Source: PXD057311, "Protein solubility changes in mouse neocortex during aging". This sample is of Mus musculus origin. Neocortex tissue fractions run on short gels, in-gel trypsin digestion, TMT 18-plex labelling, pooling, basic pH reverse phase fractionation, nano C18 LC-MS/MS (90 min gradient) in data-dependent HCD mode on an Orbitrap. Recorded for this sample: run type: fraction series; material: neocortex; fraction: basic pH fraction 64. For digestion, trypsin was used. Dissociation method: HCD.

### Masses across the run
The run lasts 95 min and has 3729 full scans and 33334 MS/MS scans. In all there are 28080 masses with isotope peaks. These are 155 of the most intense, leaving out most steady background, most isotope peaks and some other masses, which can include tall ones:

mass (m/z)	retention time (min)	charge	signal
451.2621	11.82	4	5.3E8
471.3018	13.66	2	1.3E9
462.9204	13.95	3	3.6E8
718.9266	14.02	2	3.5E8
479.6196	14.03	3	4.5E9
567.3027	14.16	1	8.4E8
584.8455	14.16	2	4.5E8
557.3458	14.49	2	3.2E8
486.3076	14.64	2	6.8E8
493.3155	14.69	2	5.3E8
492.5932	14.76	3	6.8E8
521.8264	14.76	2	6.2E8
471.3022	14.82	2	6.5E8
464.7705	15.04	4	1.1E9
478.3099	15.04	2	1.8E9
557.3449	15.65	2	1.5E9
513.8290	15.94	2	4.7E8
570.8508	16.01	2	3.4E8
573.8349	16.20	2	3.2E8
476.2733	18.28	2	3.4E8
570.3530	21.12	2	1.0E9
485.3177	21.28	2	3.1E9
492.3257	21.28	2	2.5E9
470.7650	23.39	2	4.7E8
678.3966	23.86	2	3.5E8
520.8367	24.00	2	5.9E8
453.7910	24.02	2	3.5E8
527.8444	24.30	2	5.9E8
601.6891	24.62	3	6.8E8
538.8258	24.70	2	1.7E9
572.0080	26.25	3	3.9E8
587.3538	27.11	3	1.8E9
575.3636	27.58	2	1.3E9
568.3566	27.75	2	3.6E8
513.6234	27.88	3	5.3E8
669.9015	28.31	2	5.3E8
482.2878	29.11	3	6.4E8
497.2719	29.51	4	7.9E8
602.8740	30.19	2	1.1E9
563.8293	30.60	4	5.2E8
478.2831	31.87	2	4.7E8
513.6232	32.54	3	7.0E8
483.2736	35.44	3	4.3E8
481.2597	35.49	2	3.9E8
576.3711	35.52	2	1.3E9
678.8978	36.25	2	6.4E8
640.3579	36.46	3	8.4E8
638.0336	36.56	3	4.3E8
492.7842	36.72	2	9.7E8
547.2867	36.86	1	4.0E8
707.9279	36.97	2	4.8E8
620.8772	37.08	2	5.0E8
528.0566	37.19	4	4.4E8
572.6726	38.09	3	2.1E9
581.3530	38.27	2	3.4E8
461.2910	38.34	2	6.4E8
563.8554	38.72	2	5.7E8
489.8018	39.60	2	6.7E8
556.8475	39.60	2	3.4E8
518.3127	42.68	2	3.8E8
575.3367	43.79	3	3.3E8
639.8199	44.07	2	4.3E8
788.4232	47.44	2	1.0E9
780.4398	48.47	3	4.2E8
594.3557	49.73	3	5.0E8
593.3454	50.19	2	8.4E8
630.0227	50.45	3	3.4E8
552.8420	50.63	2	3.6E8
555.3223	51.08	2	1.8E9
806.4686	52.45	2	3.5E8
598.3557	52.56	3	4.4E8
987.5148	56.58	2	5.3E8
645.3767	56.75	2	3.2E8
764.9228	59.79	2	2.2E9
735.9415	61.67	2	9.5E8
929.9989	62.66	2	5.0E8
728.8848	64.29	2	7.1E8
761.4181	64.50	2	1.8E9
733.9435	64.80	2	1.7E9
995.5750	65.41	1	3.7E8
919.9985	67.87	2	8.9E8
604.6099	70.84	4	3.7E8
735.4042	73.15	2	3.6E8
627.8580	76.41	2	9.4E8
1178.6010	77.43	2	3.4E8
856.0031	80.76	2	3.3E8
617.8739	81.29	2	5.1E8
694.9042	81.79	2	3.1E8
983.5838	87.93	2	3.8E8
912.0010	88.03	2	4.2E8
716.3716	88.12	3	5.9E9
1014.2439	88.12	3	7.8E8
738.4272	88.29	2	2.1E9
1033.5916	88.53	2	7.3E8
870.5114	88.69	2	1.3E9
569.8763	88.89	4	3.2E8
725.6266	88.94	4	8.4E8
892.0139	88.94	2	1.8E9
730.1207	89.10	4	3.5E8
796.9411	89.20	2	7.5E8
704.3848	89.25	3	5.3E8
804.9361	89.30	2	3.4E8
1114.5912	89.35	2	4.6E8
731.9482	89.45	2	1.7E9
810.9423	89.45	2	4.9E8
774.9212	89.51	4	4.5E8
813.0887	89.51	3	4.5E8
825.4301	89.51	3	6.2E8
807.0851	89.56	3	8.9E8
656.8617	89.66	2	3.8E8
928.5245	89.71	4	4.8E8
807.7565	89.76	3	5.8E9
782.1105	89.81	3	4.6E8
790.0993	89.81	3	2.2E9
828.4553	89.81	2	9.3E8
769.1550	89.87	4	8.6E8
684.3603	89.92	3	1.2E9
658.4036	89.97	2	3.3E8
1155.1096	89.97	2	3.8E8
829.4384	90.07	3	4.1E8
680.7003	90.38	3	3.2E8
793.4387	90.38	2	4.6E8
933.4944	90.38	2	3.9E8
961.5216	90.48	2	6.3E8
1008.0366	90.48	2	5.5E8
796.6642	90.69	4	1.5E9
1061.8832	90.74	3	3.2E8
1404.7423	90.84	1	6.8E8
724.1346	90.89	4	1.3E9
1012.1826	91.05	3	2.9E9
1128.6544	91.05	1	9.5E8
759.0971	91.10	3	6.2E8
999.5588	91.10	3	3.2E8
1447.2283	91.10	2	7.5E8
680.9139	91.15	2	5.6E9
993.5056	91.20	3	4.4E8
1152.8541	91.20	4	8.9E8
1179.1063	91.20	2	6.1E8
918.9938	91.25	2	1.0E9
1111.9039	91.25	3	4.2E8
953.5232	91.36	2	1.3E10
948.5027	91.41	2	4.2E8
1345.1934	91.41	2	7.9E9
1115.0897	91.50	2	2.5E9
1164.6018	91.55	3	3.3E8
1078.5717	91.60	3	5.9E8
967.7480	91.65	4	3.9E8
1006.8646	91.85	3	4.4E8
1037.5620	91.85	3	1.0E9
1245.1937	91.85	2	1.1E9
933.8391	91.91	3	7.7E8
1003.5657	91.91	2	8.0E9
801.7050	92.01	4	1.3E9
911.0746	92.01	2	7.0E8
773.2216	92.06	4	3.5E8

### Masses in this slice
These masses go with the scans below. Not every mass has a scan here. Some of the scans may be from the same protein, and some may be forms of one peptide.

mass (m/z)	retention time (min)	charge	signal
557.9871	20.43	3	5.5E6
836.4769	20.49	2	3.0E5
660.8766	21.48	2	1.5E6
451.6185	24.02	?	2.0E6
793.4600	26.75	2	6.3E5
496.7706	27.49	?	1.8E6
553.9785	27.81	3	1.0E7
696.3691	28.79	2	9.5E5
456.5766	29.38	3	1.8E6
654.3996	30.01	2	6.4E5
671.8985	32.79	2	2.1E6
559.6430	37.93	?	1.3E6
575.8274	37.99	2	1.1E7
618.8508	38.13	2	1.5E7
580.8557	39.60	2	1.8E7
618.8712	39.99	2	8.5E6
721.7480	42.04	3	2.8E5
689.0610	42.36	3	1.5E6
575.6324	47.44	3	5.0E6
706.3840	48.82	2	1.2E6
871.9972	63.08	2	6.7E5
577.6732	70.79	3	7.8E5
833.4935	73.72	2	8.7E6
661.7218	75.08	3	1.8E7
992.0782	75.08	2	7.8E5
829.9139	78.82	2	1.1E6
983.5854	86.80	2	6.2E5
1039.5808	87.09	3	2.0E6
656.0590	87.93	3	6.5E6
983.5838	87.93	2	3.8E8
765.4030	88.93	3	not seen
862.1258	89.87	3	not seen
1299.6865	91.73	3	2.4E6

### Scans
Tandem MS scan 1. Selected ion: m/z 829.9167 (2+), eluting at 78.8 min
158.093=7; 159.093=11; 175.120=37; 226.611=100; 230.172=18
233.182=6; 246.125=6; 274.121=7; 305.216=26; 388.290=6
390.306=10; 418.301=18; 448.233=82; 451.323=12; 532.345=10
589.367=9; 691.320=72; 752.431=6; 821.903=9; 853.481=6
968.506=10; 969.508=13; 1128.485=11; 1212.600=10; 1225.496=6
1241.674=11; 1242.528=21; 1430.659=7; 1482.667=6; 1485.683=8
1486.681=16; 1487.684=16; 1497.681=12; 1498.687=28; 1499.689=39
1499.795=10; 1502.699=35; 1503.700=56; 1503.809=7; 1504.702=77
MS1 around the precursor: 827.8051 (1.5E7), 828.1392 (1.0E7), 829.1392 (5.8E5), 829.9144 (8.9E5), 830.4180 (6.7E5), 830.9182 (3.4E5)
Fragment ions: 158.093 = y1-NH3, 159.093 = Imm-W, 175.120 = y1, 305.216 = intact tag, 390.306 = a1, 418.301 = b1, 448.233 = y3, 532.345 = b2, 589.367 = b3, 691.320 = y6, 752.431 = b4, 853.481 = b5, 968.506 = b6
Top hit: (tmtpro)-LNGYTDAGDSWR [high, 99%]

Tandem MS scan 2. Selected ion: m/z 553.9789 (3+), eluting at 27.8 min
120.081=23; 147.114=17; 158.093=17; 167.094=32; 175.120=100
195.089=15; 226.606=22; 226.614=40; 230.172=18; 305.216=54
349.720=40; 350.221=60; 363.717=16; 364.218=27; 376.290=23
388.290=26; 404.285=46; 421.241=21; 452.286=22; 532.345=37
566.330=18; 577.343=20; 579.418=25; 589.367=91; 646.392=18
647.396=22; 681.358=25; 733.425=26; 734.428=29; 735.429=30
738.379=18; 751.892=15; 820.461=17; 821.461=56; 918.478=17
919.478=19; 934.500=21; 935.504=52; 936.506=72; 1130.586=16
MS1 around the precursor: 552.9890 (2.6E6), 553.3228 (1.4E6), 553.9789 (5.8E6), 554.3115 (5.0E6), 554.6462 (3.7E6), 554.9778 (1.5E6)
Fragment ions: 158.093 = y1-NH3, 175.120 = y1, 305.216 = intact tag, 363.717 = b4 2+, 376.290 = a1, 404.285 = b1, 532.345 = b2, 589.367 = b3, 646.392 = y6, 733.425 = y7, 820.461 = y8, 934.500 = y9
Top hit: (tmtpro)-VQGHNSSGTLSIR [high, 98%]

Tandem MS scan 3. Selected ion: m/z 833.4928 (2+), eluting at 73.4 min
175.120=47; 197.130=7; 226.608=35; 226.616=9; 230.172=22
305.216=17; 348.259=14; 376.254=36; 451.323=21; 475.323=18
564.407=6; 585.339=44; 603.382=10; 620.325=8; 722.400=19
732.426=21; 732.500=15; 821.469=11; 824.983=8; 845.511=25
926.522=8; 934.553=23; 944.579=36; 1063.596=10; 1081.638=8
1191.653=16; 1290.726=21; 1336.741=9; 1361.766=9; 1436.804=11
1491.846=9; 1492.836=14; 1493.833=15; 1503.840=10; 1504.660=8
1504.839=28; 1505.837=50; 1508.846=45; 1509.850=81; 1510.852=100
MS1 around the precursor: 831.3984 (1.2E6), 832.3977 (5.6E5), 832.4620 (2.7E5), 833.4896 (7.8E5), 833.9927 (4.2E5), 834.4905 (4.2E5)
Fragment ions: 175.120 = y1, 197.130 = internal PV, 305.216 = intact tag, 348.259 = a1, 376.254 = b1, 475.323 = b2, 585.339 = y5, 603.382 = b3, 722.400 = y6, 732.426 = b4, 821.469 = y7, 824.983 = p-NH3 2+, 845.511 = b5, 934.553 = y8, 944.579 = b6, 1063.596 = y9, 1081.638 = b7, 1191.653 = y10, 1290.726 = y11, 1491.846 = b11
Top hit: (tmtpro)-AVQELVHPVVDR [high, 99%]

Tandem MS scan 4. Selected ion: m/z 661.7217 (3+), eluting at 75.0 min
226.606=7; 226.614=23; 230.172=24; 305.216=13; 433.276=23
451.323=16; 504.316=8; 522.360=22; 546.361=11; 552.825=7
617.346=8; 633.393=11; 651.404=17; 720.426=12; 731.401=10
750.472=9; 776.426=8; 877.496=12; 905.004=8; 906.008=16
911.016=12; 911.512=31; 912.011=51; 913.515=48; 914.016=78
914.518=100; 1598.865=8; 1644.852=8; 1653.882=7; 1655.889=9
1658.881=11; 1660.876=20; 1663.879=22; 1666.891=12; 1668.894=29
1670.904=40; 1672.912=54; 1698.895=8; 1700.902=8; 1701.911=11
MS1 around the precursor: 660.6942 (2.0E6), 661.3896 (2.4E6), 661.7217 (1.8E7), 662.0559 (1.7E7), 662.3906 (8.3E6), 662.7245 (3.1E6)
Fragment ions: 305.216 = intact tag, 433.276 = b1, 451.323 = y1, 522.360 = y2, 546.361 = b2, 552.825 = b7 2+, 617.346 = b8 2+, 633.393 = b3, 651.404 = y3, 720.426 = b4, 731.401 = b10 2+, 750.472 = y4
Top hit: (tmtpro)-QISSLRDEVEAK(tmtpro) [high, 99%]

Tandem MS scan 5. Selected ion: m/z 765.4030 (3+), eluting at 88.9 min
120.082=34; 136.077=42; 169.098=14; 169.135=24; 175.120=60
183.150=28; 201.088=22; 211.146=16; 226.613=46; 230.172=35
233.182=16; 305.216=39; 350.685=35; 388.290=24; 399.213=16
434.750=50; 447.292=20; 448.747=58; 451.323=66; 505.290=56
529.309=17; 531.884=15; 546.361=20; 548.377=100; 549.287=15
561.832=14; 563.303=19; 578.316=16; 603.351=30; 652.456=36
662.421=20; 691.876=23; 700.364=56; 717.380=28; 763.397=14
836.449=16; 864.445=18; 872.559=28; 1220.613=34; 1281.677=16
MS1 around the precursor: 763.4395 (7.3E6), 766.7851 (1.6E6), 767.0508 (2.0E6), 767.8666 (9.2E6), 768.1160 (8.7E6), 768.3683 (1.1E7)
Fragment ions: 120.082 = Imm-F, 136.077 = Imm-Y, 175.120 = y1, 305.216 = intact tag, 578.316 = b3, 763.397 = b5, 836.449 = y6, 864.445 = b6, 1220.613 = y10
Top hit: (tmtpro)-SGEGQTPIPATDTFLHYR [fairly high, 90%]

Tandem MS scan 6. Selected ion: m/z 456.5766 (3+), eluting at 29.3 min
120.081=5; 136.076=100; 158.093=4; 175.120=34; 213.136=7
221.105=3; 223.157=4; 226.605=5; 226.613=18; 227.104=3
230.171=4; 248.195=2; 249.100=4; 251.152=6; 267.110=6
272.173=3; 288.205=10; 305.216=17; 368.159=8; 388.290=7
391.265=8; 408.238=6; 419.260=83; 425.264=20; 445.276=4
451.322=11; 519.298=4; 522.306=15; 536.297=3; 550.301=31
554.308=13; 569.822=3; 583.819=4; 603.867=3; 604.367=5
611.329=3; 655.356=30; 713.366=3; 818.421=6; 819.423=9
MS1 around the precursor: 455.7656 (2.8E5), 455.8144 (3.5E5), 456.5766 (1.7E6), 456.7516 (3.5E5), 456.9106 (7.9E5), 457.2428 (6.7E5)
Fragment ions: 136.076 = Imm-Y, 158.093 = y1-NH3, 175.120 = y1, 213.136 = y3 2+, 223.157 = internal HL-CO, 249.100 = internal EH-H2O, 251.152 = internal HL, 267.110 = internal EH, 288.205 = y2, 305.216 = intact tag, 368.159 = internal TEH, 391.265 = a1, 408.238 = y3-NH3, 419.260 = b1, 425.264 = y3, 522.306 = a2, 536.297 = y4-H2O, 550.301 = b2, 554.308 = y4, 655.356 = y5, 713.366 = b3, 818.421 = y6
Top hit: (tmtpro)-NMYTEHLR [high, 99%]

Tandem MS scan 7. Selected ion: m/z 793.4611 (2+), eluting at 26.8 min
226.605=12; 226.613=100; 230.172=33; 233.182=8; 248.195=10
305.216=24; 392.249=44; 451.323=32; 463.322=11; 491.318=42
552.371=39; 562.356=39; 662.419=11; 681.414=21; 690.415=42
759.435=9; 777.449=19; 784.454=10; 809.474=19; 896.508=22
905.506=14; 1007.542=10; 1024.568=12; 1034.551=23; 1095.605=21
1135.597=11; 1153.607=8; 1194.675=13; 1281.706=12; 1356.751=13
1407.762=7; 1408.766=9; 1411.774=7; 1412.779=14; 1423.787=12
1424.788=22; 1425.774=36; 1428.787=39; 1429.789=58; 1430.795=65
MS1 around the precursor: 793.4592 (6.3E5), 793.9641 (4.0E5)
Fragment ions: 305.216 = intact tag, 392.249 = b1, 451.323 = y1, 463.322 = a2, 491.318 = b2, 552.371 = y2, 562.356 = b3, 662.419 = a4, 681.414 = y3, 690.415 = b4, 759.435 = b5-H2O, 777.449 = b5, 784.454 = p-H2O 2+, 809.474 = y4, 896.508 = y5, 905.506 = b6, 1007.542 = y6-NH3, 1024.568 = y6, 1034.551 = b7, 1095.605 = y7, 1135.597 = b8, 1194.675 = y8
Top hit: (tmtpro)-SVAQSQETK(tmtpro) [high, 99%]

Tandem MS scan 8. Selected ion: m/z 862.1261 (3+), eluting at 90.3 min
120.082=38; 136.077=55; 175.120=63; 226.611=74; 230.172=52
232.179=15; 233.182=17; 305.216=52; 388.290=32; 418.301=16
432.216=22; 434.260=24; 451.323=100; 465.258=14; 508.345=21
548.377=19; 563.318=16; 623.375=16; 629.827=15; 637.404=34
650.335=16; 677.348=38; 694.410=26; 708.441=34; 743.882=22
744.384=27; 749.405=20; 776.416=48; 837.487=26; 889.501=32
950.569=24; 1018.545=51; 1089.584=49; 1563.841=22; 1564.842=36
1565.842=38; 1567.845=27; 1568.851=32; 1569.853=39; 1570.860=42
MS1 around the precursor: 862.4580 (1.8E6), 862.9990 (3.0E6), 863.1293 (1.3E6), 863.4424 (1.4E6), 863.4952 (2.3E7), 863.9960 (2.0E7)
Fragment ions: 120.082 = Imm-F, 305.216 = intact tag, 432.216 = b5 2+, 451.323 = y1, 629.827 = b10 2+, 694.410 = y3, 743.882 = b12 2+, 744.384 = b12 2+ iso1
Top hit: (tmtpro)-GDRDDGPAVAIDLSGFNEK(tmtpro) [fairly high, 90%]

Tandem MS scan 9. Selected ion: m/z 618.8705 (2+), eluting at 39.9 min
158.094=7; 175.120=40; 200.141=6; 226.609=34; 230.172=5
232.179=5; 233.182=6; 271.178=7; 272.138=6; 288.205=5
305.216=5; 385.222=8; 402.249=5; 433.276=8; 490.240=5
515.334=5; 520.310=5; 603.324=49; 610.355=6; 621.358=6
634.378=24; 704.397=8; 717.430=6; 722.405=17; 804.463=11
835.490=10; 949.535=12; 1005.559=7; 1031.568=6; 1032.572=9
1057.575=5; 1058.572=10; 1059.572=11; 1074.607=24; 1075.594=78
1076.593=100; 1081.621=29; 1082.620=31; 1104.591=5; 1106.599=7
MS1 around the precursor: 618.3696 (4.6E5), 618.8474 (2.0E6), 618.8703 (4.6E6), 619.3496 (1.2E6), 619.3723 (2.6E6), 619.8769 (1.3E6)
Fragment ions: 158.094 = y1-NH3, 175.120 = y1, 271.178 = y2-NH3, 288.205 = y2, 305.216 = intact tag, 385.222 = y3-NH3, 402.249 = y3, 433.276 = b1, 515.334 = y4, 520.310 = b2, 610.355 = p-NH3 2+, 621.358 = b3, 704.397 = b4-H2O, 717.430 = y6, 722.405 = b4, 804.463 = y7, 835.490 = b5, 949.535 = b6
Top hit: (tmtpro)-QSTTLNLR [high, 99%]

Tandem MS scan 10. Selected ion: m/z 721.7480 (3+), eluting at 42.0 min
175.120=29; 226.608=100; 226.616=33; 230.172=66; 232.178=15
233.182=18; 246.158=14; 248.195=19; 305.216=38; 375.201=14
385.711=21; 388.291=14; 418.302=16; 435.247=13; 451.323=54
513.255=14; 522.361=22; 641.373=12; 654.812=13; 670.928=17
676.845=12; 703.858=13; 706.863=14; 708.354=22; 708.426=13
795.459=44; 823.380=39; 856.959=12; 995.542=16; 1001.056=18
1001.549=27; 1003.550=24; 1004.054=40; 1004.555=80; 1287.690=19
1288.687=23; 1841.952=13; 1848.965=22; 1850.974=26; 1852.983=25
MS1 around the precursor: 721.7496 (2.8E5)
Fragment ions: 305.216 = intact tag, 451.323 = y1, 522.361 = y2, 670.928 = y7 2+, 708.354 = b4, 708.426 = y4, 795.459 = y5, 823.380 = b5, 856.959 = b11 2+
Top hit: (tmtpro)-SSNDDLK(tmtpro)SGEAK(tmtpro) [high, 99%]

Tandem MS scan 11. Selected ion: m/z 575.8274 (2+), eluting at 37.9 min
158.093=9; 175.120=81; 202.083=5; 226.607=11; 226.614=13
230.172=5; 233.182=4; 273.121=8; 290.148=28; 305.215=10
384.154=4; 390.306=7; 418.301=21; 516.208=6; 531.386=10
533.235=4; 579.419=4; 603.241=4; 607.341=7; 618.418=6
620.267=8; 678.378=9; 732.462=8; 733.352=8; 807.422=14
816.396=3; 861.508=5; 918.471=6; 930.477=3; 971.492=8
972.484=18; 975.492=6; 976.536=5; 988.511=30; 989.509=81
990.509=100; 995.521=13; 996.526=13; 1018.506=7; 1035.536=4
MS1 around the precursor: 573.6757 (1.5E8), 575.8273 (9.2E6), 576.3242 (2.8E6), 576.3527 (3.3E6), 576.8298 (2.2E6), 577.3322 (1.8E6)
Fragment ions: 158.093 = y1-NH3, 175.120 = y1, 273.121 = y2-NH3, 290.148 = y2, 305.215 = intact tag, 390.306 = a1, 418.301 = b1, 516.208 = y4-NH3, 531.386 = b2, 533.235 = y4, 603.241 = y5-NH3, 618.418 = b3, 620.267 = y5, 732.462 = b4, 733.352 = y6, 861.508 = b5, 976.536 = b6
Top hit: (tmtpro)-LLSNEDR [low, 50%]; alternatively (tmtpro)-ILSNEDR [low, 50%]
Leucine and isoleucine cannot be told apart here.

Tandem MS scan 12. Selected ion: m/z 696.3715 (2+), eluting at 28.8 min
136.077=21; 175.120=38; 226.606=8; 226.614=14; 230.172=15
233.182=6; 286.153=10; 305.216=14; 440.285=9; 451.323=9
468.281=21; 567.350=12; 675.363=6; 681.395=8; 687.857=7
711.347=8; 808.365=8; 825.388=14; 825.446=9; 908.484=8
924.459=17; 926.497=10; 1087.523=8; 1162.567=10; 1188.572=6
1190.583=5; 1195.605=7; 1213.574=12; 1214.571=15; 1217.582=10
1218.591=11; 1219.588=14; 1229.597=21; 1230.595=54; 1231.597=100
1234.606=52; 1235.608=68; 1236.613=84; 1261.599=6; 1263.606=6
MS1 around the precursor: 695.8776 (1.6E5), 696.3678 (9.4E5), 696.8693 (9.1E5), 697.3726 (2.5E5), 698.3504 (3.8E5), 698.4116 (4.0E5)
Fragment ions: 136.077 = Imm-Y, 175.120 = y1, 286.153 = y2-NH3, 305.216 = intact tag, 440.285 = a1, 468.281 = b1, 567.350 = b2, 681.395 = b3, 687.857 = p-NH3 2+, 711.347 = y6, 808.365 = y7-NH3, 825.388 = y7, 825.446 = b5, 908.484 = b6-H2O, 924.459 = y8, 926.497 = b6
Top hit: (tmtpro)-YVNGSTYQR [high, 99%]

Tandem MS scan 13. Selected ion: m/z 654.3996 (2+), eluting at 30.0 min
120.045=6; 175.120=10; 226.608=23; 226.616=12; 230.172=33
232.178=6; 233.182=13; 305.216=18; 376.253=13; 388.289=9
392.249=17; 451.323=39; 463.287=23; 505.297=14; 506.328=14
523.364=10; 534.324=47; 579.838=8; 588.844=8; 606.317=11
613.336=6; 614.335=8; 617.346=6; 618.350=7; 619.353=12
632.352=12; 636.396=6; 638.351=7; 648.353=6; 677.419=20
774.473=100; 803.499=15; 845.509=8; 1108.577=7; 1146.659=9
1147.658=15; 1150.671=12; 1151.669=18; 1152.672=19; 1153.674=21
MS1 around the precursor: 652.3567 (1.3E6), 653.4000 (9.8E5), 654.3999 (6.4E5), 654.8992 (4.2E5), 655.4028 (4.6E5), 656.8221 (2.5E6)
Fragment ions: 305.216 = intact tag, 392.249 = b1, 451.323 = y1, 463.287 = b2, 506.328 = a3, 534.324 = b3, 677.419 = y3, 774.473 = y4, 845.509 = y5
Top hit: (tmtpro)-SAAPPEK(tmtpro) [high, 98%]

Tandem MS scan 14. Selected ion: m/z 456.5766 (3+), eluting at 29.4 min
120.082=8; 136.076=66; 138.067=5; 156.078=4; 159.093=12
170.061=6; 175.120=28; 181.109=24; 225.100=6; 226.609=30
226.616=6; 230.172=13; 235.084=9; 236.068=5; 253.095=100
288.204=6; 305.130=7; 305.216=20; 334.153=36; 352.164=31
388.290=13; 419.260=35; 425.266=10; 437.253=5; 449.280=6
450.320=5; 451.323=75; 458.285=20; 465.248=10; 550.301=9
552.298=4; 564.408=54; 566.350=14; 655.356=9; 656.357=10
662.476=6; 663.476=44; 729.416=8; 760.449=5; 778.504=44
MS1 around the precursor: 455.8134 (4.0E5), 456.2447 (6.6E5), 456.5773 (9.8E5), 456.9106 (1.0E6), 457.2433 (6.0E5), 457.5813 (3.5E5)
Same precursor as scan 6 and at about the same time. Recurring here: scan 6's b1, b2, y1, y2, y3 and y5.
Fragment ions: 136.076 = Imm-Y, 175.120 = y1, 288.204 = y2, 305.216 = intact tag, 419.260 = b1, 425.266 = y3, 550.301 = b2, 655.356 = y5
Top hit: (tmtpro)-NMYTEHLR [high, 99%]

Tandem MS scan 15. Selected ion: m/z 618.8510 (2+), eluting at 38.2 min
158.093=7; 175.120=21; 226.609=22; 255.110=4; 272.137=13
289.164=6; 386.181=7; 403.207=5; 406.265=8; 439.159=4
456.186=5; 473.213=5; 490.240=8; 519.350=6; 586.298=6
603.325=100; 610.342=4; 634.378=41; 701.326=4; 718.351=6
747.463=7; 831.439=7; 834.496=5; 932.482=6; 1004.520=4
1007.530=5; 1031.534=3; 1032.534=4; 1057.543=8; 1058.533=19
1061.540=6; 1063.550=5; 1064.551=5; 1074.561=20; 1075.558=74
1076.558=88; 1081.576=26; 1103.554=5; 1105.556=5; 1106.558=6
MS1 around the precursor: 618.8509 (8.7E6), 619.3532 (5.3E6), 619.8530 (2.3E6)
Fragment ions: 158.093 = y1-NH3, 175.120 = y1, 272.137 = y2-NH3, 289.164 = y2, 386.181 = y3-NH3, 403.207 = y3, 406.265 = b1, 473.213 = y4-NH3, 490.240 = y4, 519.350 = b2, 586.298 = y5-NH3, 603.325 = y5, 610.342 = p-NH3 2+, 634.378 = b3, 701.326 = y6-NH3, 718.351 = y6, 747.463 = b4, 831.439 = y7, 834.496 = b5
Top hit: (tmtpro)-TLDISNNR [high, 99%]

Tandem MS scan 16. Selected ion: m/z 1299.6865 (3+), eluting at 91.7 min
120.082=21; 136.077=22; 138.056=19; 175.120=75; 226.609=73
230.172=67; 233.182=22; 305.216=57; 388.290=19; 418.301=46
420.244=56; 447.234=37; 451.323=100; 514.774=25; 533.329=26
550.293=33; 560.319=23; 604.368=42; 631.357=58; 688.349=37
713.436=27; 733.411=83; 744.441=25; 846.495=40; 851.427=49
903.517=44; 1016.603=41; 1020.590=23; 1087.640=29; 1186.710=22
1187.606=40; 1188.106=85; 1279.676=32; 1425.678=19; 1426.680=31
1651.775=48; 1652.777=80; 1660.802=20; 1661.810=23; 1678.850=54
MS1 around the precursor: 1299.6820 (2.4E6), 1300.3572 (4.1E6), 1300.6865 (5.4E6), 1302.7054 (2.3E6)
Fragment ions: 120.082 = Imm-F, 175.120 = y1, 305.216 = intact tag, 420.244 = b1, 533.329 = b2, 604.368 = b3, 733.411 = b4, 846.495 = b5, 851.427 = y7, 903.517 = b6, 1016.603 = b7, 1087.640 = b8, 1186.710 = b9, 1425.678 = y13, 1426.680 = y13 iso1, 1651.775 = y15, 1652.777 = y15 iso1
Top hit: (tmtpro)-DLAEIGIAVGNNDVK(tmtpro)QPEGTGMIDEEFTVAR [fairly high, 90%]

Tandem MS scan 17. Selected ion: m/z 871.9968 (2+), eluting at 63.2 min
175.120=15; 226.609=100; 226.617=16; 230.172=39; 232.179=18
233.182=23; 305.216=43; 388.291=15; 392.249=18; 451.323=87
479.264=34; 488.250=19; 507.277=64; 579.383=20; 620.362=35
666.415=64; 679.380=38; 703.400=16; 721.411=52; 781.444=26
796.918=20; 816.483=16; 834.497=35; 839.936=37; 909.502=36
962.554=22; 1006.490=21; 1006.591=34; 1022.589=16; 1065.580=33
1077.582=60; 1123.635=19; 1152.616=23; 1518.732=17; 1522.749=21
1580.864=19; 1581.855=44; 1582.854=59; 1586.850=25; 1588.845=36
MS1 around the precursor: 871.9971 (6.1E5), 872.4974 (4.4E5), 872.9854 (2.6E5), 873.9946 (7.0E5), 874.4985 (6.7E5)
Fragment ions: 305.216 = intact tag, 392.249 = b1, 451.323 = y1, 507.277 = b2, 579.383 = y2, 620.362 = b3, 666.415 = y3, 703.400 = b4-H2O, 721.411 = b4, 781.444 = y4, 816.483 = b5-H2O, 834.497 = b5, 909.502 = y5, 962.554 = b6, 1022.589 = y6, 1077.582 = b7, 1123.635 = y7
Top hit: (tmtpro)-SDLTLQDSQK(tmtpro) [high, 99%]

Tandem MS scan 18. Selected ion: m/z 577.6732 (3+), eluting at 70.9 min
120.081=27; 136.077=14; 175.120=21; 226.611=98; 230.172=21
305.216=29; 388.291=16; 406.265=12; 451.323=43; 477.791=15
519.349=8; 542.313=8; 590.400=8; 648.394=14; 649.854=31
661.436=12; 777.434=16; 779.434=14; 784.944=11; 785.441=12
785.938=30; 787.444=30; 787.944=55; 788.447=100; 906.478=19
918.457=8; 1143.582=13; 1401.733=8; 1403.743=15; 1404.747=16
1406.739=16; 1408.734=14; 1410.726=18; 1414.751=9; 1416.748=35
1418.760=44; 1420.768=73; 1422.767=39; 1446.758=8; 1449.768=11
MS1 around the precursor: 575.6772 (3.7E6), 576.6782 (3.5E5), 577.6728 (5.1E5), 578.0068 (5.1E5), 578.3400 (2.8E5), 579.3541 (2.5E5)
Fragment ions: 120.081 = Imm-F, 305.216 = intact tag, 406.265 = b1, 451.323 = y1, 477.791 = y5 2+, 519.349 = b2, 542.313 = y6 2+, 590.400 = y2-NH3, 648.394 = b3, 661.436 = y3-NH3, 777.434 = b4, 906.478 = b5
Top hit: (tmtpro)-TLEEEFARK(tmtpro) [high, 99%]

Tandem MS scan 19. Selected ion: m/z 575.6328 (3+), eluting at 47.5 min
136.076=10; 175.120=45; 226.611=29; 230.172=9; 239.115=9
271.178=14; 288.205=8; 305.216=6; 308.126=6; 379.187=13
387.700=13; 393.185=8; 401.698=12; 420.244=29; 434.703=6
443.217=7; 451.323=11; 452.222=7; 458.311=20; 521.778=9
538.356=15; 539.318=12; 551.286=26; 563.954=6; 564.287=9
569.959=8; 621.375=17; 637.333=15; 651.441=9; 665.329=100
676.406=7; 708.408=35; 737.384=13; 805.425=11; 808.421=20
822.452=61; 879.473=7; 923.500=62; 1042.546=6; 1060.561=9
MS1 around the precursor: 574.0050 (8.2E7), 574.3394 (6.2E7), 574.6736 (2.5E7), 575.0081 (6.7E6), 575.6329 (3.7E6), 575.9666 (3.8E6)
Fragment ions: 136.076 = Imm-Y, 175.120 = y1, 239.115 = internal HT, 271.178 = y2-NH3, 288.205 = y2, 305.216 = intact tag, 308.126 = internal SYG, 393.185 = b4-NH3 2+, 401.698 = b4 2+, 420.244 = b1, 443.217 = b5-H2O 2+, 452.222 = b5 2+, 458.311 = y4, 521.778 = y9-H2O 2+, 551.286 = b2, 569.959 = p-NH3 3+, 621.375 = y5, 637.333 = a3, 665.329 = b3, 708.408 = y6, 805.425 = y7-NH3, 822.452 = y7, 923.500 = y8, 1042.546 = y9-H2O, 1060.561 = y9
Top hit: (tmtpro)-DMNHTNSYGIIR [high, 99%]

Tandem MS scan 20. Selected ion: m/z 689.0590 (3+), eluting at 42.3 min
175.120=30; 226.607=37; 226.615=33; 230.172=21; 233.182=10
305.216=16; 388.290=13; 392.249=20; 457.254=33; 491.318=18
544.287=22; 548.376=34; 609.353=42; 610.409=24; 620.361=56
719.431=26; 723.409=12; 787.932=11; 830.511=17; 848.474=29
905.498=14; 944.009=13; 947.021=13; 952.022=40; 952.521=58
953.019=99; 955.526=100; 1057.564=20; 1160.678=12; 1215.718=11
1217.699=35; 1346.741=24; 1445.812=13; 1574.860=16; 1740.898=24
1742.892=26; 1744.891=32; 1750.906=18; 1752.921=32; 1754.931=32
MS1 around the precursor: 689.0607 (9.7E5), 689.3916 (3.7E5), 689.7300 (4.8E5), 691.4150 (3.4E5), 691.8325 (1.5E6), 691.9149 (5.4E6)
Fragment ions: 175.120 = y1, 305.216 = intact tag, 392.249 = b1, 457.254 = y4, 491.318 = b2, 544.287 = y5, 609.353 = y9 2+, 620.361 = b3, 719.431 = b4, 723.409 = y11 2+, 787.932 = y12 2+, 848.474 = b5, 905.498 = b6, 1160.678 = y8, 1217.699 = y9, 1346.741 = y10, 1445.812 = y11, 1574.860 = y12
Top hit: (tmtpro)-SVEVEGPSK(tmtpro)SPQGR [high, 99%]

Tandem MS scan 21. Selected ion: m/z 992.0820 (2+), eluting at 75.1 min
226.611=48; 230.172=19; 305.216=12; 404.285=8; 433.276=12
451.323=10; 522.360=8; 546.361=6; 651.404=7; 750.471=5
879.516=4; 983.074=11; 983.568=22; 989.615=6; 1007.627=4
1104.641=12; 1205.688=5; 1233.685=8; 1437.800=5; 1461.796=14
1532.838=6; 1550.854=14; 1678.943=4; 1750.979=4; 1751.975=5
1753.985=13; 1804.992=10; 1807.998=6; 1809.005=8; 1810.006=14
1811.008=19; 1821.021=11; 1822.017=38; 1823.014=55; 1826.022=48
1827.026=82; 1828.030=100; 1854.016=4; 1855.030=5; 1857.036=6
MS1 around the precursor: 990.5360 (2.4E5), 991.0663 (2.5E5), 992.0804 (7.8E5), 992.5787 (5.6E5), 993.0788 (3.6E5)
Same neutral mass as scan 4, at another charge and at about the same time. Shared peaks include scan 4's b1, b2, y1, y2, y3 and y4.
Fragment ions: 305.216 = intact tag, 433.276 = b1, 451.323 = y1, 522.360 = y2, 546.361 = b2, 651.404 = y3, 750.471 = y4, 879.516 = y5, 983.074 = p-H2O 2+, 983.568 = p-NH3 2+, 989.615 = b6, 1104.641 = b7, 1205.688 = a8, 1233.685 = b8, 1437.800 = y10, 1461.796 = b10, 1532.838 = b11
Top hit: (tmtpro)-QISSLRDEVEAK(tmtpro) [high, 99%]

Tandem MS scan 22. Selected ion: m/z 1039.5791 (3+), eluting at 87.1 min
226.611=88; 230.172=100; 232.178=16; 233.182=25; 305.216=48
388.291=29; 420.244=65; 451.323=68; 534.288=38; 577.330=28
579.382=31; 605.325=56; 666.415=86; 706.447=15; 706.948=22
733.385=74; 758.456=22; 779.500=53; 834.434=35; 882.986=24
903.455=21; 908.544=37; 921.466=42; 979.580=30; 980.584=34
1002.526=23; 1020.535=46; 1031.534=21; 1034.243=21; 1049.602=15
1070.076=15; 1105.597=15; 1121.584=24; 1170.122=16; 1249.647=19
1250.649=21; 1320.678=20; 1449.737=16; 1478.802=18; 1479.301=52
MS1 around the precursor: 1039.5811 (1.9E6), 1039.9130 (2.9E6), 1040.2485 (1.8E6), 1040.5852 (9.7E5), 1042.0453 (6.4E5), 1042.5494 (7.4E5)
Fragment ions: 305.216 = intact tag, 420.244 = b1, 451.323 = y1, 534.288 = b2, 577.330 = a3, 579.382 = y2, 605.325 = b3, 666.415 = y3, 706.447 = y7 2+, 706.948 = y7 2+ iso1, 733.385 = b4, 779.500 = y4, 834.434 = b5, 903.455 = b6-H2O, 908.544 = y5, 921.466 = b6, 979.580 = y6, 980.584 = y6 iso1, 1002.526 = b7-H2O, 1020.535 = b7, 1121.584 = b8, 1249.647 = b9, 1250.649 = b9 iso1, 1320.678 = b10
Top hit: (tmtpro)-DNAQTSVTQAQQEK(tmtpro)AELSQK(tmtpro) [high, 99%]

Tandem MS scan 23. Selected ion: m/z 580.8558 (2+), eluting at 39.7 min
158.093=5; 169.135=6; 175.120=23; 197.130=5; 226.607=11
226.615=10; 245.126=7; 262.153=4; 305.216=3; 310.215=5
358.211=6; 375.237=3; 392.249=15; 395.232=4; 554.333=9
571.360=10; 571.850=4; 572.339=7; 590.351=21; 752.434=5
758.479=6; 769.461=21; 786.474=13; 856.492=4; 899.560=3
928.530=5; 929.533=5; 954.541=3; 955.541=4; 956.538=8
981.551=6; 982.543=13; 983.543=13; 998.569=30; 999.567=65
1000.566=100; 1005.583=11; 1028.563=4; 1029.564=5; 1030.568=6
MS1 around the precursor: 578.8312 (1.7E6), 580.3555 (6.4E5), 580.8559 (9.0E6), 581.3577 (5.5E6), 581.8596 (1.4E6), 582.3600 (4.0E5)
Fragment ions: 158.093 = y1-NH3, 175.120 = y1, 245.126 = y2-NH3, 262.153 = y2, 305.216 = intact tag, 310.215 = internal PVL, 358.211 = y3-NH3, 375.237 = y3, 392.249 = b1, 395.232 = internal PTPV, 554.333 = y5-NH3, 571.360 = y5, 571.850 = p-H2O 2+, 572.339 = p-NH3 2+, 590.351 = b3, 752.434 = y7-NH3, 758.479 = a5, 769.461 = y7, 786.474 = b5, 899.560 = b6
Top hit: (tmtpro)-SPTPVLSR [high, 98%]

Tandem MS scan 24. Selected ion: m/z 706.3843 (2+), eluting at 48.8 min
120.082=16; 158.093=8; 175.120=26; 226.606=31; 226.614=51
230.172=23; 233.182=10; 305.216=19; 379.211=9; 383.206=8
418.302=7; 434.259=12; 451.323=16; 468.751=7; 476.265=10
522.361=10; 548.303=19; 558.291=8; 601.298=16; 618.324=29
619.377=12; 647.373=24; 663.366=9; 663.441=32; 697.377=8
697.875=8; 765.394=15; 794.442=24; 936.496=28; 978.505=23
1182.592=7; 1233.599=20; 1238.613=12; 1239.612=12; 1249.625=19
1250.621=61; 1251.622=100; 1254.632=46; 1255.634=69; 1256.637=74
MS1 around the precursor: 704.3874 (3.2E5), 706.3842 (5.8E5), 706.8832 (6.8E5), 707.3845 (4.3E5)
Fragment ions: 120.082 = Imm-F, 158.093 = y1-NH3, 175.120 = y1, 305.216 = intact tag, 434.259 = b1, 548.303 = b2, 601.298 = y6-NH3, 618.324 = y6, 619.377 = a3, 647.373 = b3, 697.377 = p-H2O 2+, 697.875 = p-NH3 2+, 765.394 = y7, 794.442 = b4, 978.505 = y9
Top hit: (tmtpro)-ENVFPGSTTR [high, 99%]

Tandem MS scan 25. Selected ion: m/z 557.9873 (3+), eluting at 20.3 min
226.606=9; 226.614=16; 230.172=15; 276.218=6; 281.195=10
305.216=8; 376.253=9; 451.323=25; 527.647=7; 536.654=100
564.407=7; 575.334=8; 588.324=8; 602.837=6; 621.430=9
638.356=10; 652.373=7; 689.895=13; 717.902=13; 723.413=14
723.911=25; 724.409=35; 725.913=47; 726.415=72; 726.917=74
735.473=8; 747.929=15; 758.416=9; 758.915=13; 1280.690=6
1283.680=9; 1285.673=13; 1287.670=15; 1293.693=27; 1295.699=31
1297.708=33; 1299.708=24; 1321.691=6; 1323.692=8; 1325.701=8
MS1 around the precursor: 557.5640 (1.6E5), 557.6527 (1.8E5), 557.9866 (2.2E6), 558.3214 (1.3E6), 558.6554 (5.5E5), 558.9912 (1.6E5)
Fragment ions: 305.216 = intact tag, 376.253 = b1, 451.323 = y1, 536.654 = p-CH4SO 3+, 564.407 = y2, 575.334 = y7 2+, 621.430 = y3, 735.473 = y4
Top hit: (tmtpro)-AM(ox)REENGLK(tmtpro) [fairly high, 90%]

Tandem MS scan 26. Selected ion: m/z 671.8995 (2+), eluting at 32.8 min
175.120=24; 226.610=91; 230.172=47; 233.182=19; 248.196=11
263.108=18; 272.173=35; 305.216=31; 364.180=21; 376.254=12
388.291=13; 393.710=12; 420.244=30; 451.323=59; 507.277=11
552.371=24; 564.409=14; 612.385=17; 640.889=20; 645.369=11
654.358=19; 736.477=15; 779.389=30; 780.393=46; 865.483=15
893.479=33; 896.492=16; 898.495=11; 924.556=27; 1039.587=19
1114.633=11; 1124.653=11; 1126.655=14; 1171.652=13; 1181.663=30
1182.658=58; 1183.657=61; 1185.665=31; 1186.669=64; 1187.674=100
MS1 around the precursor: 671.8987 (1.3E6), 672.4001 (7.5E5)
Fragment ions: 305.216 = intact tag, 420.244 = b1, 451.323 = y1, 507.277 = b2, 564.409 = y2, 779.389 = b5
Top hit: (tmtpro)-DSTGNIK(tmtpro) [fairly high, 90%]

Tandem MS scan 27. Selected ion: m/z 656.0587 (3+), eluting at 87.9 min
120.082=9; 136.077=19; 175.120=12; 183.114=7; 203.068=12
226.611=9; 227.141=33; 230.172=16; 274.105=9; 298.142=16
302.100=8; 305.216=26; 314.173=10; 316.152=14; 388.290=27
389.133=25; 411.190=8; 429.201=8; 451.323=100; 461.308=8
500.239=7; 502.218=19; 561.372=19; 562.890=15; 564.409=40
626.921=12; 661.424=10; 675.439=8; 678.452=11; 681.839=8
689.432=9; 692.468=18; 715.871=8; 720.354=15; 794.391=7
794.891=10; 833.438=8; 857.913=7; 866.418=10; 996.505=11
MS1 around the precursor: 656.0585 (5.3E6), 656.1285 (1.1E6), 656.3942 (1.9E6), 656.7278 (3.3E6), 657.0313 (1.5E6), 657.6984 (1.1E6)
Fragment ions: 203.068 = internal SD, 227.141 = b2, 274.105 = internal SDA, 298.142 = internal LSD-H2O, 302.100 = internal DAD, 305.216 = intact tag, 314.173 = b3, 316.152 = internal LSD, 389.133 = internal SDAD, 411.190 = b4-H2O, 429.201 = b4, 451.323 = y1, 500.239 = b5, 561.372 = internal QK(tmtpro), 562.890 = y4 2+, 564.409 = y2, 626.921 = y5 2+, 675.439 = y3-NH3, 689.432 = internal QK(tmtpro)Q, 692.468 = y3
Top hit: (ac)-ALSDADVQK(tmtpro)QIK(tmtpro) [high, 99%]

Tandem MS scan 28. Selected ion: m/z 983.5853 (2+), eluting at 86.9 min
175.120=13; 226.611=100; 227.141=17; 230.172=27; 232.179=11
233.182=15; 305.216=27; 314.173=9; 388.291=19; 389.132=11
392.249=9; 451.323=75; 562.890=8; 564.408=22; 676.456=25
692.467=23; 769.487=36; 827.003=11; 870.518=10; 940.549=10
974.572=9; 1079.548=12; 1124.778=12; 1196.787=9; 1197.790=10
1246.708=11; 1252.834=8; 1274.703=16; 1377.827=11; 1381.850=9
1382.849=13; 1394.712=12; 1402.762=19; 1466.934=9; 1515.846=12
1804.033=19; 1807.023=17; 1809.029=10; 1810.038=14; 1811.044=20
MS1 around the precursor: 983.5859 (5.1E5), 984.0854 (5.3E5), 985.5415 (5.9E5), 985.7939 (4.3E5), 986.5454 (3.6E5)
Same neutral mass as scan 27, at another charge. Shared peaks include that scan's b2, b3, y1, y2 and y3.
Fragment ions: 227.141 = b2, 305.216 = intact tag, 314.173 = b3, 389.132 = internal SDAD, 451.323 = y1, 564.408 = y2, 676.456 = y6 2+, 692.467 = y3, 769.487 = y8 2+, 827.003 = y9 2+, 870.518 = y10 2+, 974.572 = p-H2O 2+, 1124.778 = y4, 1246.708 = a9, 1252.834 = y5, 1274.703 = b9, 1402.762 = b10, 1466.934 = y7, 1515.846 = b11
Top hit: (ac)-ALSDADVQK(tmtpro)QIK(tmtpro) [high, 99%]

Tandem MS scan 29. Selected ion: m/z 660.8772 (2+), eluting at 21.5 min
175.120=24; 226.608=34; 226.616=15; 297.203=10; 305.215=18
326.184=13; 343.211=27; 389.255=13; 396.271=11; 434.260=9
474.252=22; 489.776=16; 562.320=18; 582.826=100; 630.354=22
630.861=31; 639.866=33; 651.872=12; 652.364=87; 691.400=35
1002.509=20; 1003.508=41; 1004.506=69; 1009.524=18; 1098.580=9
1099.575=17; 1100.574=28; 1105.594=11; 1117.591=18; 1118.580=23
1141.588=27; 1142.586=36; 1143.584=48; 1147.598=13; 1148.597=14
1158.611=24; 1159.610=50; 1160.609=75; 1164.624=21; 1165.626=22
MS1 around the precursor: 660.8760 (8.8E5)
Fragment ions: 175.120 = y1, 305.215 = intact tag, 326.184 = y3-NH3, 343.211 = y3, 489.776 = b6 2+, 630.354 = y5, 651.872 = p-H2O 2+, 652.364 = p-NH3 2+, 691.400 = b4
Top hit: (tmtpro)-SGLEMRPAR [fairly high, 90%]

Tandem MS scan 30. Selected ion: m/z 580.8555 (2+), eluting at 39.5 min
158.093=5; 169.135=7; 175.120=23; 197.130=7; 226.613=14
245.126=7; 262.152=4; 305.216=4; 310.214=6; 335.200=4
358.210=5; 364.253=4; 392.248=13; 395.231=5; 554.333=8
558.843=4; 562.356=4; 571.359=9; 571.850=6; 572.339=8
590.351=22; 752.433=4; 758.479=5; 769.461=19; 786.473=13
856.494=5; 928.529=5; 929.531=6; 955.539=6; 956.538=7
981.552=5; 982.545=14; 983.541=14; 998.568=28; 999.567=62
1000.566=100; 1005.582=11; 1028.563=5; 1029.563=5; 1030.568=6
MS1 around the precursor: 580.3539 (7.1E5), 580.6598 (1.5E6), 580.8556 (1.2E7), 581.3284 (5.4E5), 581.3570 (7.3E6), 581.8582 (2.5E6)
The same precursor as scan 23 and at about the same time. The peaks in common include that scan's b1, b3, b5, y1, y2, y5 and y7.
Fragment ions: 158.093 = y1-NH3, 175.120 = y1, 245.126 = y2-NH3, 262.152 = y2, 305.216 = intact tag, 310.214 = internal PVL, 358.210 = y3-NH3, 364.253 = a1, 392.248 = b1, 395.231 = internal PTPV, 554.333 = y5-NH3, 562.356 = a3, 571.359 = y5, 571.850 = p-H2O 2+, 572.339 = p-NH3 2+, 590.351 = b3, 752.433 = y7-NH3, 758.479 = a5, 769.461 = y7, 786.473 = b5
Top hit: (tmtpro)-SPTPVLSR [high, 98%]

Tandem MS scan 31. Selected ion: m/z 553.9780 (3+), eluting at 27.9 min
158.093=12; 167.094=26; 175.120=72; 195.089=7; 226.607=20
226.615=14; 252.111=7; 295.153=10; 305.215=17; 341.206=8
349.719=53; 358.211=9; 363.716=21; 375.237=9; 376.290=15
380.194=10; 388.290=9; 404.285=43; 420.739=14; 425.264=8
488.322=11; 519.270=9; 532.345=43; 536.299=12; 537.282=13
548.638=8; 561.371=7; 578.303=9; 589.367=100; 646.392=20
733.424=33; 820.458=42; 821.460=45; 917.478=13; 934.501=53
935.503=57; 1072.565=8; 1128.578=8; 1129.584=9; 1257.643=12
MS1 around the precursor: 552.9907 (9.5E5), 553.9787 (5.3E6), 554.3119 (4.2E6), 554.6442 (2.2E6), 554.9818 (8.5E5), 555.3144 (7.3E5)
Same precursor as scan 2 and at about the same time. Recurring here: that scan's b2, b3, b4 2+, y1, y6, y7, y8 and y9.
Fragment ions: 158.093 = y1-NH3, 167.094 = internal GH-CO, 175.120 = y1, 195.089 = internal GH, 252.111 = internal HN, 305.215 = intact tag, 358.211 = y3-NH3, 363.716 = b4 2+, 375.237 = y3, 376.290 = a1, 404.285 = b1, 420.739 = b5 2+, 488.322 = y4, 532.345 = b2, 561.371 = a3, 589.367 = b3, 646.392 = y6, 733.424 = y7, 820.458 = y8, 917.478 = y9-NH3, 934.501 = y9, 935.503 = y9 iso1, 1128.578 = y11, 1129.584 = y11 iso1
Top hit: (tmtpro)-VQGHNSSGTLSIR [high, 99%]

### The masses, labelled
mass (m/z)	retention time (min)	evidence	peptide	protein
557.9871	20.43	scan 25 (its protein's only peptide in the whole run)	(tmtpro)-AM(ox)REENGLK(tmtpro)	Glul (rests on one peptide)
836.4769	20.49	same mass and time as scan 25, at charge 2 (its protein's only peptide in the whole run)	(tmtpro)-AM(ox)REENGLK(tmtpro)	Glul (rests on one peptide)
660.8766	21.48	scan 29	(tmtpro)-SGLEMRPAR	Sorbs1
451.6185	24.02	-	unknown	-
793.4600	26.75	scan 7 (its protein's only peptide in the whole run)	(tmtpro)-SVAQSQETK(tmtpro)	Snx25 (rests on one peptide)
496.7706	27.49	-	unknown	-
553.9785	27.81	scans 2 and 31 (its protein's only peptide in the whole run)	(tmtpro)-VQGHNSSGTLSIR	Astn1 (rests on one peptide)
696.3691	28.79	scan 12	(tmtpro)-YVNGSTYQR	Prpf8
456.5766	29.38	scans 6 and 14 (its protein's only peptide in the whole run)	(tmtpro)-NMYTEHLR	Man2b2 (rests on one peptide)
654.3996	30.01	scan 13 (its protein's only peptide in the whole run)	(tmtpro)-SAAPPEK(tmtpro)	Mast4 (rests on one peptide)
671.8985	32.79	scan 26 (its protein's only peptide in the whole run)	(tmtpro)-DSTGNIK(tmtpro)	Map3k2 (rests on one peptide)
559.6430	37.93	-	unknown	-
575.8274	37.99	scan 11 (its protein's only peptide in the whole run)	(tmtpro)-LLSNEDR (I or L uncertain)	Baz1b (or a close relative) (rests on one peptide)
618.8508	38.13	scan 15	(tmtpro)-TLDISNNR	Omg
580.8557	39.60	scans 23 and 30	(tmtpro)-SPTPVLSR	Sorbs1
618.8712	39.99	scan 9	(tmtpro)-QSTTLNLR	Omg
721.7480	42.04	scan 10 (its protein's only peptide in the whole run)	(tmtpro)-SSNDDLK(tmtpro)SGEAK(tmtpro)	Ddx59 (rests on one peptide)
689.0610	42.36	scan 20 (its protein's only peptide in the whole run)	(tmtpro)-SVEVEGPSK(tmtpro)SPQGR	Obi1 (rests on one peptide)
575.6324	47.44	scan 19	(tmtpro)-DMNHTNSYGIIR	Prpf8
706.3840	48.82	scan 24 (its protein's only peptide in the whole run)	(tmtpro)-ENVFPGSTTR	Prkcg (rests on one peptide)
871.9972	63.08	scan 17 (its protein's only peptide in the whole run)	(tmtpro)-SDLTLQDSQK(tmtpro)	Plekhg1 (rests on one peptide)
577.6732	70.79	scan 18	(tmtpro)-TLEEEFARK(tmtpro)	Slk
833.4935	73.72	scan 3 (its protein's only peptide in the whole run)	(tmtpro)-AVQELVHPVVDR	Cnot1 (rests on one peptide)
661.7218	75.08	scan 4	(tmtpro)-QISSLRDEVEAK(tmtpro)	Kif5b
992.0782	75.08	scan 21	(tmtpro)-QISSLRDEVEAK(tmtpro)	Kif5b
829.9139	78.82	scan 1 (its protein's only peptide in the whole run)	(tmtpro)-LNGYTDAGDSWR	Ace (rests on one peptide)
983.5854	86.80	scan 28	(ac)-ALSDADVQK(tmtpro)QIK(tmtpro)	Atp6v1e1
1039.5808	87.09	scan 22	(tmtpro)-DNAQTSVTQAQQEK(tmtpro)AELSQK(tmtpro)	Numa1
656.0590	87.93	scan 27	(ac)-ALSDADVQK(tmtpro)QIK(tmtpro)	Atp6v1e1
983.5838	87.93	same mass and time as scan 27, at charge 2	(ac)-ALSDADVQK(tmtpro)QIK(tmtpro)	Atp6v1e1
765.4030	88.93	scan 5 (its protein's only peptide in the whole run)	(tmtpro)-SGEGQTPIPATDTFLHYR	Rgl3 (rests on one peptide)
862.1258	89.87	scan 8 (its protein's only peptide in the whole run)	(tmtpro)-GDRDDGPAVAIDLSGFNEK(tmtpro)	Pls1 (rests on one peptide)
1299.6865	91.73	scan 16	(tmtpro)-DLAEIGIAVGNNDVK(tmtpro)QPEGTGMIDEEFTVAR	Kif5b

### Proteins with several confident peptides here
- Scans 4, 16 and 21: 2 peptides of Kinesin-1 heavy chain (Kif5b, Q61768). These scans cover residues 561-591 and 715-726 of its 963 residues.
- Scans 9 and 15: 2 peptides of Oligodendrocyte-myelin glycoprotein (Omg, Q63912). These scans cover residues 82-89 and 396-403 of its 440 residues.
- Scans 12 and 19: 2 peptides of Pre-mRNA-processing-splicing factor 8 (Prpf8, Q99PV0). These scans cover residues 219-227 and 1021-1032 of its 2335 residues.
- Scans 23, 29 and 30: 2 peptides of Sorbin and SH3 domain-containing protein 1 (Sorbs1, Q62417). These scans cover residues 707-714 and 1047-1055 of its 1290 residues.